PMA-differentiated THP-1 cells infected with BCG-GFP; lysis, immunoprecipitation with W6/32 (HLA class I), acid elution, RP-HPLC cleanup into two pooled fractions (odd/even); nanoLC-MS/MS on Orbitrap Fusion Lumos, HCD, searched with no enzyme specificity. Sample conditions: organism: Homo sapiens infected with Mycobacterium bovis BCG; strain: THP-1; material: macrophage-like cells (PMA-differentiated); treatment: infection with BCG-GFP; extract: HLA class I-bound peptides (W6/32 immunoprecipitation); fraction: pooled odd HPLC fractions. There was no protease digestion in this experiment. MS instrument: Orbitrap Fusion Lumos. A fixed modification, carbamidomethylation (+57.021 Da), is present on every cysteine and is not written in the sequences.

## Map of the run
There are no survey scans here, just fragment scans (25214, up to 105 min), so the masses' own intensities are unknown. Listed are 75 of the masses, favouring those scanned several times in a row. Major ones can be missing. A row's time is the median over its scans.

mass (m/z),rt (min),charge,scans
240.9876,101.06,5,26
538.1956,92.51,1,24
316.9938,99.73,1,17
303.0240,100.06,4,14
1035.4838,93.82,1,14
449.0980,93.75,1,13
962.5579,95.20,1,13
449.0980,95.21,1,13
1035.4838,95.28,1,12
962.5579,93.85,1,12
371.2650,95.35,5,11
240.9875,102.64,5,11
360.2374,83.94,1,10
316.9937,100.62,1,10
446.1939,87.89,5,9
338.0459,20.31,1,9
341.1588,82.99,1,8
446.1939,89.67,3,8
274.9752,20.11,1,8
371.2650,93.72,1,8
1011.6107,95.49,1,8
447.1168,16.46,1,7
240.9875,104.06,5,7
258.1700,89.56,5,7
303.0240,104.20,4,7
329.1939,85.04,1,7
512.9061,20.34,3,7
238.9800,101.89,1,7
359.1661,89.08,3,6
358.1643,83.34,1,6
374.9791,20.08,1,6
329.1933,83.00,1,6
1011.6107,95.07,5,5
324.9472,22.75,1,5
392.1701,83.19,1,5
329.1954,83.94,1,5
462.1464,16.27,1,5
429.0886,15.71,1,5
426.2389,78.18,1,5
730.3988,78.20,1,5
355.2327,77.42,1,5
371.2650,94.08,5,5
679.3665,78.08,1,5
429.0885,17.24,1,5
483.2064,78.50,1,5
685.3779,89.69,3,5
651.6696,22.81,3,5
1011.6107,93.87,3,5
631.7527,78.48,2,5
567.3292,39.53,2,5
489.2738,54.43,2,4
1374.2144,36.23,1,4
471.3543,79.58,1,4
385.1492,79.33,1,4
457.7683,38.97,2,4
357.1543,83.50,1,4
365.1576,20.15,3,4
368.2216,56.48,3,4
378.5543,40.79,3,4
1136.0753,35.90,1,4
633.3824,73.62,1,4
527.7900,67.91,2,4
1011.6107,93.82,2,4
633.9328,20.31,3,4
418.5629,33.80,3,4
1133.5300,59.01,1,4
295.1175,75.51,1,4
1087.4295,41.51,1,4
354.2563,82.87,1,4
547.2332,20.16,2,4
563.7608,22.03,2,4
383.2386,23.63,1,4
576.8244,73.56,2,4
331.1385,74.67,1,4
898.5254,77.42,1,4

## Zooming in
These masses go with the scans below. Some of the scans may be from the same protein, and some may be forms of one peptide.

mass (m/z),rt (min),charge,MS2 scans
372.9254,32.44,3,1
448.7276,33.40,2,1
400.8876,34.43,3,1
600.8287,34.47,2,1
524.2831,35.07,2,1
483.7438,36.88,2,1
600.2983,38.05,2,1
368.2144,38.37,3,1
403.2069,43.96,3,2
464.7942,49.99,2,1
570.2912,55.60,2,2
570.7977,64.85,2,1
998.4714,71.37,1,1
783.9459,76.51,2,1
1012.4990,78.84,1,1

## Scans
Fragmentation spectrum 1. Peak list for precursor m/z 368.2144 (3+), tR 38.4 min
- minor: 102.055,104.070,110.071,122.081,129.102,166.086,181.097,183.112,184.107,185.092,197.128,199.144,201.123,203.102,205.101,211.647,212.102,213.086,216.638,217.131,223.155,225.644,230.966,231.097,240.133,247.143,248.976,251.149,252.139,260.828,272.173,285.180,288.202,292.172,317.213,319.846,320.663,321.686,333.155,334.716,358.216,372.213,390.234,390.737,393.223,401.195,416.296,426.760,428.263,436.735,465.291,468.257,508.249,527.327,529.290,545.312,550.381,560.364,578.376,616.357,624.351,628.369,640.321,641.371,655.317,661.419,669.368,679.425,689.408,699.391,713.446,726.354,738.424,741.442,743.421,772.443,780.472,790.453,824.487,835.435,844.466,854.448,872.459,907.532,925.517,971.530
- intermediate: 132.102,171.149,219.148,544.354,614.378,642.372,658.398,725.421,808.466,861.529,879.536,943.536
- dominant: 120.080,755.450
Interpretation: M(ox)PRKITEVL
Estimated probability: 90%
Fragment matches: 102.06 immonium E | 132.10 y1 | 181.10 b2-CH4SO | 321.69 b5++ | 372.21 b6++ | 401.20 b3 | 436.74 b7++ | 465.29 b4-CH4SO | 529.29 b4 | 578.38 b5-CH4SO | 614.38 a5 | 642.37 b5 | 679.43 b6-CH4SO | 743.42 b6 | 808.47 b7-CH4SO | 844.47 a7 | 854.45 b7-H2O | 872.46 b7 | 907.53 b8-CH4SO | 943.54 a8 | 971.53 b8
Probable second peptide in the scan: HIKAFDRAF/3 at m/z 368.87, with 166.09 y1 | 251.15 b2 | 393.22 y3 | 508.25 y4 | 655.32 y5 | 726.35 y6

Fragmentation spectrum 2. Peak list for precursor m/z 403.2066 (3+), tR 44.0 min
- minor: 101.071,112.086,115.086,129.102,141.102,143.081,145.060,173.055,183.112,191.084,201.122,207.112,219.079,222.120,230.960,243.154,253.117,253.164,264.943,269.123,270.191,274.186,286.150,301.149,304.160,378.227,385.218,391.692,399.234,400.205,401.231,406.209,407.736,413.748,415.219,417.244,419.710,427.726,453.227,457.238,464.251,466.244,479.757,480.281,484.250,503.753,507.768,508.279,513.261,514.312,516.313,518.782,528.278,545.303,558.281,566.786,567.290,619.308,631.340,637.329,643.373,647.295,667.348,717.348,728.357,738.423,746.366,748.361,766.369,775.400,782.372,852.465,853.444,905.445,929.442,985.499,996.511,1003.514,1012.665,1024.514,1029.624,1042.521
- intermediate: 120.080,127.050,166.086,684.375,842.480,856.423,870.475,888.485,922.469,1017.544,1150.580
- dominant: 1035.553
Interpretation: GDLREERVSF
Estimated probability: 99%
Fragment matches: 112.09 immonium R-NH3 | 120.08 immonium F | 145.06 a2 | 166.09 y1 | 173.06 b2 | 253.12 y2 | 270.19 int(LR) | 286.15 int(RE) | 385.22 int(DLR) | 399.23 int(LRE) | 419.71 b7-H2O++ | 453.23 y7-NH3++ | 528.28 int(LREE) | 566.79 y9-H2O++ | 637.33 y5 | 748.36 y6-H2O | 766.37 y6 | 856.42 b7 | 905.45 y7-NH3 | 922.47 y7 | 1017.54 y8-H2O | 1024.51 b9-H2O | 1035.55 y8 | 1042.52 b9 | 1150.58 y9

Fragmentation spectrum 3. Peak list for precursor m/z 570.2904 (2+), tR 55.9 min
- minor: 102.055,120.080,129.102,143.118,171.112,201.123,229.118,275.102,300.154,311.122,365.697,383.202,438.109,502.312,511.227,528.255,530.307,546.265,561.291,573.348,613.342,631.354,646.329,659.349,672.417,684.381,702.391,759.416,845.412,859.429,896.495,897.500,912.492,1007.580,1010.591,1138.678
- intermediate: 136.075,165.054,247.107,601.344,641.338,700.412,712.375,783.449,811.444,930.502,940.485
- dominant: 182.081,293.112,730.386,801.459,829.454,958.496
Interpretation: EPRYIAVEY
Estimated probability: 99%
Fragment matches: 102.06 a1 | 136.08 immonium Y | 143.12 int(AV-CO) | 171.11 int(AV) | 182.08 y1 | 201.12 int(VE-CO) | 229.12 int(VE) | 293.11 y2-H2O | 300.15 int(AVE) | 311.12 y2 | 365.70 b6++ | 383.20 b3 | 528.26 b4-H2O | 530.31 int(PRYI) | 546.27 b4 | 601.34 int(PRYIA) | 631.35 a5 | 641.34 b5-H2O | 659.35 b5 | 700.41 int(PRYIAV) | 702.39 a6 | 712.38 b6-H2O | 730.39 b6 | 801.46 a7 | 811.44 b7-H2O | 829.45 b7 | 930.50 a8 | 940.49 b8-H2O | 958.50 b8

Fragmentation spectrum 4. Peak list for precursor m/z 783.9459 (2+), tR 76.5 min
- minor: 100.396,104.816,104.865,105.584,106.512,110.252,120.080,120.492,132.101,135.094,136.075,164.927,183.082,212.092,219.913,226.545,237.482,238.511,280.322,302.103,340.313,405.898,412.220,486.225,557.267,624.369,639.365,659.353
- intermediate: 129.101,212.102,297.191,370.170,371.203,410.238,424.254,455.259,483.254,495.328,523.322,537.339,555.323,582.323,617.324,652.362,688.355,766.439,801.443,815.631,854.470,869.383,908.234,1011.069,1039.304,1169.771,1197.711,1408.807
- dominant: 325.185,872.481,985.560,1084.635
Interpretation: ASPNIVIALAGNKADL
Estimated probability: 99%
Fragment matches: 132.10 y1 | 212.10 int(PN) | 325.19 int(PNI) | 370.17 b4 | 371.20 int(AGNK) | 412.22 int(SPNI) | 424.25 int(PNIV) | 455.26 a5 | 483.25 b5 | 537.34 int(PNIVI) | 582.32 b6 | 617.32 y6 | 652.36 b14-NH3++ | 688.36 y7 | 766.44 b8 | 801.44 y8 | 854.47 y9-H2O | 872.48 y9 | 985.56 y10 | 1084.64 y11 | 1197.71 y12 | 1408.81 y14

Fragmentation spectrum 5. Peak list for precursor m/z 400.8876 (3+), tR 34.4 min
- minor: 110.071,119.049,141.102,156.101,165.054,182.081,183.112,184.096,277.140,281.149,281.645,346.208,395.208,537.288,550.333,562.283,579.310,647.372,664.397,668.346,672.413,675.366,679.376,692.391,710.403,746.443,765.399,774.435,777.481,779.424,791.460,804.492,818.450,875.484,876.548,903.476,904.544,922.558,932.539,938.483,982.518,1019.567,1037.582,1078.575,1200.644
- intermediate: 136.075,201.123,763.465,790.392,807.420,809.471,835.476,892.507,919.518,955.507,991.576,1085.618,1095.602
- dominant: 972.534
Interpretation: DLHRERIVY
Estimated probability: 99%
Fragment matches: 110.07 immonium H | 136.08 immonium Y | 182.08 y1 | 201.12 a2 | 281.15 y2 | 395.21 parent-NH3+++ | 550.33 y4 | 579.31 int(HRER) | 679.38 y5 | 779.42 a6 | 790.39 b6-NH3 | 807.42 b6 | 818.45 y6-NH3 | 835.48 y6 | 903.48 b7-NH3 | 955.51 y7-NH3 | 972.53 y7 | 991.58 a8 | 1019.57 b8 | 1085.62 y8 | 1200.64 parent

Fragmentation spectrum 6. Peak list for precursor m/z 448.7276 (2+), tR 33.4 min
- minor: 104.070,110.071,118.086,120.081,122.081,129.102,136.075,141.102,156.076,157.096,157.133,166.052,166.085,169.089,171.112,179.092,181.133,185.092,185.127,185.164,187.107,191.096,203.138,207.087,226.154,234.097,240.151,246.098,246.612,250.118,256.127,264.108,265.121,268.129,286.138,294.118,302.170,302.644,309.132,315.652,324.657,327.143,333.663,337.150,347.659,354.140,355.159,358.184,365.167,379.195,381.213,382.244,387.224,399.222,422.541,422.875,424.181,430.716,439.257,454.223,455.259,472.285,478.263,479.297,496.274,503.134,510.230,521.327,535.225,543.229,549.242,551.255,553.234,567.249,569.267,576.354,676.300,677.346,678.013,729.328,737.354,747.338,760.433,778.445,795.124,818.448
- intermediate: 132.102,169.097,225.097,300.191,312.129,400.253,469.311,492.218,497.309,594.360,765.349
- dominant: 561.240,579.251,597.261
Interpretation: HSSPTSPAL
Estimated probability: 99%
Fragment matches: 110.07 immonium H | 132.10 y1 | 141.10 int(PA-CO) | 157.10 int(SP-CO) | 169.10 int(PA) | 185.09 int(SP) | 185.13 y2-H2O | 203.14 y2 | 207.09 b2-H2O | 225.10 b2 | 246.61 b5-H2O++ | 256.13 int(SPA) | 268.13 int(SPT-H2O) | 286.14 int(SPT) | 294.12 b3-H2O | 300.19 y3 | 312.13 b3 | 347.66 b7++ | 387.22 y4 | 492.22 b5-H2O | 510.23 b5 | 569.27 a6 | 579.25 b6-H2O | 597.26 b6 | 676.30 b7-H2O | 737.35 a8 | 747.34 b8-H2O | 765.35 b8
Probable second peptide in the scan: KVATPPPSV/2 at m/z 448.27, with 118.09 y1 | 302.17 y3 | 399.22 y4 | 400.25 b4 | 496.27 y5 | 497.31 b5 | 594.36 b6 | 778.45 b8

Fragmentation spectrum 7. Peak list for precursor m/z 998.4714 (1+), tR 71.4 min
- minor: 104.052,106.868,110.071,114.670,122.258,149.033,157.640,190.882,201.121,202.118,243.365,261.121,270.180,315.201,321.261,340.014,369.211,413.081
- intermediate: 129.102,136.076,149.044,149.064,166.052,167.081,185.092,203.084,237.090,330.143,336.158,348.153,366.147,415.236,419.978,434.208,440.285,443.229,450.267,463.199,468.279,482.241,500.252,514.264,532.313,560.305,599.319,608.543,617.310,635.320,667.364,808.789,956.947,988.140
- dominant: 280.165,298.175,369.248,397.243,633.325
Interpretation: MAYPSLVAM(ox)
Estimated probability: 99%
Fragment matches: 104.05 immonium M | 136.08 immonium Y | 166.05 y1 | 203.08 b2 | 237.09 y2 | 280.17 int(PSL-H2O) | 298.18 int(PSL) | 330.14 int(YPS-H2O) | 336.16 y3 | 348.15 int(YPS) | 366.15 b3 | 397.24 int(PSLV) | 463.20 b4 | 468.28 int(PSLVA) | 633.33 y6

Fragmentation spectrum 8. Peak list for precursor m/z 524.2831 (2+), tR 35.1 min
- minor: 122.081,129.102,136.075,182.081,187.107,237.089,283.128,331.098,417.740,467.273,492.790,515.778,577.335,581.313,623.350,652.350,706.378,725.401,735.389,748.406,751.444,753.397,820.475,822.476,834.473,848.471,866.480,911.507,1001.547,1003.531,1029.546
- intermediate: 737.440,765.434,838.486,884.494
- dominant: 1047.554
Interpretation: (pyro)-QNAKRAITY
Estimated probability: 99%
Fragment matches: 136.08 immonium Y | 182.08 y1 | 283.13 y2 | 581.31 b5 | 623.35 y5 | 652.35 b6 | 737.44 a7 | 748.41 b7-NH3 | 751.44 y6 | 765.43 b7 | 822.48 y7 | 838.49 a8 | 848.47 b8-H2O | 866.48 b8 | 1047.55 parent

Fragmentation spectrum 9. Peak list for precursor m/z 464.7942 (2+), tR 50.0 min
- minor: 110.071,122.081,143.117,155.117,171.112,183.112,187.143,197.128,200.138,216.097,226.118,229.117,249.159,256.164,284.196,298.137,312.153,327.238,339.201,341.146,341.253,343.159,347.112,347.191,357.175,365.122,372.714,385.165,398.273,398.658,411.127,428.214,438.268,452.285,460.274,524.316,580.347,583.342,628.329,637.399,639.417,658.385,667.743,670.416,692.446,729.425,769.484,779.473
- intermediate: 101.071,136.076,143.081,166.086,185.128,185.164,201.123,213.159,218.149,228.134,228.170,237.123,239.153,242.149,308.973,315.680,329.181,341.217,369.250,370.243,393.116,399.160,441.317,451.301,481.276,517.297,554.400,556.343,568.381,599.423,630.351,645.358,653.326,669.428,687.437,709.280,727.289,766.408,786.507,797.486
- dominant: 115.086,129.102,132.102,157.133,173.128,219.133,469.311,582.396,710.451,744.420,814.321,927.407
Interpretation: AAVKVIQSL
Estimated probability: 99%
Fragment matches: 101.07 immonium Q | 115.09 a2 | 132.10 y1 | 143.08 b2 | 201.12 y2-H2O | 219.13 y2 | 242.15 b3 | 327.24 int(VKV) | 329.18 y3-H2O | 341.22 int(VIQ) | 341.25 int(KVI) | 347.19 y3 | 370.24 b4 | 398.27 int(AVKV) | 441.32 a5 | 451.30 b5-H2O | 452.29 b5-NH3 | 460.27 y4 | 469.31 b5 | 554.40 a6 | 582.40 b6 | 669.43 y6-H2O | 670.42 y6-NH3 | 687.44 y6 | 692.45 b7-H2O | 710.45 b7 | 769.48 y7-NH3 | 779.47 b8-H2O | 786.51 y7 | 797.49 b8

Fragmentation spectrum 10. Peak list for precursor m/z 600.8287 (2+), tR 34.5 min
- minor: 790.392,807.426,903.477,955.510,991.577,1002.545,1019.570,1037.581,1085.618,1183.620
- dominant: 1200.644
The same neutral mass as scan 5, in a different charge state and at about the same time. Shared peaks include scan 5's b6, b8 and y8.
Interpretation: DLHRERIVY
Estimated probability: 90%
Fragment matches: 790.39 b6-NH3 | 807.43 b6 | 903.48 b7-NH3 | 955.51 y7-NH3 | 991.58 a8 | 1002.55 b8-NH3 | 1019.57 b8 | 1085.62 y8 | 1200.64 parent

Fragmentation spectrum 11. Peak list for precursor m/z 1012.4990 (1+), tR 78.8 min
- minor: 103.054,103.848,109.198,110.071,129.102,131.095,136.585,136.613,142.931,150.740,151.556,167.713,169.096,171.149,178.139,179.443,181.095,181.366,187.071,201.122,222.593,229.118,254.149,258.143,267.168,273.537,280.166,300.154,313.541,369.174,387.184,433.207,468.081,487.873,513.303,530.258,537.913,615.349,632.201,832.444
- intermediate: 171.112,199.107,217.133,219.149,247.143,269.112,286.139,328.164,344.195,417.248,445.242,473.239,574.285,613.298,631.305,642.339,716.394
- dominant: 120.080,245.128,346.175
Interpretation: TPFVEGLSY
Estimated probability: 99%
Fragment matches: 120.08 immonium F | 171.11 a2 | 199.11 b2 | 258.14 int(GLS) | 269.11 y2 | 286.14 int(VEG) | 300.15 int(EGL) | 344.20 int(PFV) | 346.18 b3 | 387.18 int(EGLS) | 417.25 a4 | 433.21 int(FVEG) | 445.24 b4 | 473.24 int(PFVE) | 530.26 int(PFVEG) | 574.29 b5 | 613.30 b6-H2O | 631.31 b6

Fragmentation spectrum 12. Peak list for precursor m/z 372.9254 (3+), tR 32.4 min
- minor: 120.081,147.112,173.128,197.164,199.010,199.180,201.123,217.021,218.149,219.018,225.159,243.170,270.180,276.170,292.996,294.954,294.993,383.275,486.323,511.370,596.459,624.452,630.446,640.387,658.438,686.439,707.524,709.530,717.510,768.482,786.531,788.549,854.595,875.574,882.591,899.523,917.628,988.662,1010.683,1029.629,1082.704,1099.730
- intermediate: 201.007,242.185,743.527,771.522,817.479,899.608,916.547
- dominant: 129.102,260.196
Interpretation: KLLKFRAIK
Estimated probability: 65%
Competing matches: KFLIKRLAK, 30%
More than one sequence is compatible with the scan.
Fragment matches (first sequence): 120.08 immonium F | 129.10 y1-H2O | 147.11 y1 | 225.16 b2-NH3 | 242.19 b2 | 243.17 y2-NH3 | 260.20 y2 | 486.32 y8-NH3++ | 786.53 b6 | 875.57 y7 | 988.66 y8

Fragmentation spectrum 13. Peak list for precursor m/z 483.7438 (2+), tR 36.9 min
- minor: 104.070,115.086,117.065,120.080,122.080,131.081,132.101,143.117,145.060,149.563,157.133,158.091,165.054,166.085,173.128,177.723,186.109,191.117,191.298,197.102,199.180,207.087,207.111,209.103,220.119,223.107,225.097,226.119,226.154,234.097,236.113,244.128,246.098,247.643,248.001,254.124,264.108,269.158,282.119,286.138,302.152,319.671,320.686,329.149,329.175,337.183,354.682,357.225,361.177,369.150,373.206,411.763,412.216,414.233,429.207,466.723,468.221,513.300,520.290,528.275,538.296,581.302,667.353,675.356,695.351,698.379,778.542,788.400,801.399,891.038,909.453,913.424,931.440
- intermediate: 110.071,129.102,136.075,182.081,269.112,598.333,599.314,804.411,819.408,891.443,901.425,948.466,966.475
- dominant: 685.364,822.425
Interpretation: GSHSLRYF
Estimated probability: 99%
Fragment matches: 110.07 immonium H | 117.07 a2 | 120.08 immonium F | 136.08 immonium Y | 145.06 b2 | 166.09 y1 | 197.10 int(SH-CO) | 207.09 int(SH-H2O) | 225.10 int(SH) | 254.12 a3 | 264.11 b3-H2O | 282.12 b3 | 319.67 b6++ | 329.15 y2 | 357.23 int(SLR) | 369.15 b4 | 468.22 y3-NH3 | 520.29 int(SLRY) | 581.30 y4-NH3 | 598.33 y4 | 667.35 y5-H2O | 685.36 y5 | 801.40 b7 | 804.41 y6-H2O | 822.43 y6 | 891.44 y7-H2O | 909.45 y7 | 966.48 parent
Probable second peptide in the scan: NAKDVAVSY/2 at m/z 483.75, with 182.08 y1 | 269.11 y2 | 429.21 b4 | 528.28 b5 | 599.31 b6 | 698.38 b7

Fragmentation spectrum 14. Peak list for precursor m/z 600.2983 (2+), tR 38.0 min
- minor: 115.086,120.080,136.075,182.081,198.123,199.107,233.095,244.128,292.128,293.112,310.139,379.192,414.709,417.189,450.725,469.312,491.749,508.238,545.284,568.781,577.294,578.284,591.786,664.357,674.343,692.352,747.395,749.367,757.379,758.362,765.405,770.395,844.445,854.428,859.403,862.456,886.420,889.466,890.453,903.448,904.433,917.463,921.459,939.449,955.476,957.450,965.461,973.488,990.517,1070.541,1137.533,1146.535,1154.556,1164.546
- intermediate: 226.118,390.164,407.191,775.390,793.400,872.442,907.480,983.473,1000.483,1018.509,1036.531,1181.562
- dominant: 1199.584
Interpretation: EMRKFTPQY
Estimated probability: 99%
Fragment matches: 120.08 immonium F | 136.08 immonium Y | 182.08 y1 | 233.10 a2 | 292.13 y2-H2O | 293.11 y2-NH3 | 310.14 y2 | 390.16 y3-NH3 | 407.19 y3 | 417.19 b3 | 508.24 y4 | 545.28 b4 | 591.79 parent-NH3++ | 664.36 a5 | 674.34 b5-H2O | 692.35 b5 | 765.41 a6 | 775.39 b6-H2O | 793.40 b6 | 862.46 a7 | 872.44 b7-H2O | 890.45 b7 | 990.52 a8 | 1018.51 b8 | 1070.54 y8 | 1199.58 parent

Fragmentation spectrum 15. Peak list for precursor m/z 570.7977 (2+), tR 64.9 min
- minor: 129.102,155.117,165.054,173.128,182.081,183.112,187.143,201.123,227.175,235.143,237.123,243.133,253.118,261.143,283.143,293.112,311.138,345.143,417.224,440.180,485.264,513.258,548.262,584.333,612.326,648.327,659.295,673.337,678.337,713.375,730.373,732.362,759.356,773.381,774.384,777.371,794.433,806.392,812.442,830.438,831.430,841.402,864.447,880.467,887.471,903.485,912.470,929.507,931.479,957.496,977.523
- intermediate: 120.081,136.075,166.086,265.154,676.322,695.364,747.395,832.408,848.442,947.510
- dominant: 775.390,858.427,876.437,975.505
Interpretation: YPRMQVTVF
Estimated probability: 99%
Fragment matches: 120.08 immonium F | 136.08 immonium Y | 166.09 y1 | 173.13 int(VT-CO) | 183.11 int(VT-H2O) | 201.12 int(VT) | 265.15 y2 | 417.22 b3 | 513.26 int(PRMQ) | 548.26 b4 | 612.33 int(PRMQV) | 648.33 a5 | 659.30 b5-NH3 | 676.32 b5 | 713.38 int(PRMQVT) | 747.40 a6 | 775.39 b6 | 848.44 a7 | 858.43 b7-H2O | 876.44 b7 | 880.47 y7 | 947.51 a8 | 957.50 b8-H2O | 975.51 b8 | 977.52 y8

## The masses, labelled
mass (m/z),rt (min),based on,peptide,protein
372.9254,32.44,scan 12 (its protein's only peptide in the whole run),KLLKFRAIK (uncertain),"CCDC71, if the peptide is right (rests on one peptide)"
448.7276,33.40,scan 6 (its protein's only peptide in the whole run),HSSPTSPAL,SETDB1 (rests on one peptide)
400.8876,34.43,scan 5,DLHRERIVY,GRK6
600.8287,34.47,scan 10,DLHRERIVY,GRK6
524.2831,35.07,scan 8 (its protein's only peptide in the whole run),(pyro)-QNAKRAITY,UTP3 (rests on one peptide)
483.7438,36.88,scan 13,GSHSLRYF,HLA-F
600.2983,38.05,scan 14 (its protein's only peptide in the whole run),EMRKFTPQY,IP6K2 (rests on one peptide)
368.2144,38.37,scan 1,M(ox)PRKITEVL,GTPBP2
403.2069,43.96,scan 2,GDLREERVSF,ACSF3
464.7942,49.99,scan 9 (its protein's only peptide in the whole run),AAVKVIQSL,ACBD5 (rests on one peptide)
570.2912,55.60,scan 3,EPRYIAVEY,HLA-F
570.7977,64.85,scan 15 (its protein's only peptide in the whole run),YPRMQVTVF,ASMTL (rests on one peptide)
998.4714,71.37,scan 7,MAYPSLVAM(ox),IGBP1
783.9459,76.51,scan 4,ASPNIVIALAGNKADL,RAB5C
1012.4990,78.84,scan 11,TPFVEGLSY,TOB2

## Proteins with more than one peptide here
- Scans 3 and 13: 2 peptides of HLA class I histocompatibility antigen, alpha chain F (HLA-F, P30511, Homo sapiens). These scans cover residues 22-29 and 40-48 of its 346 residues.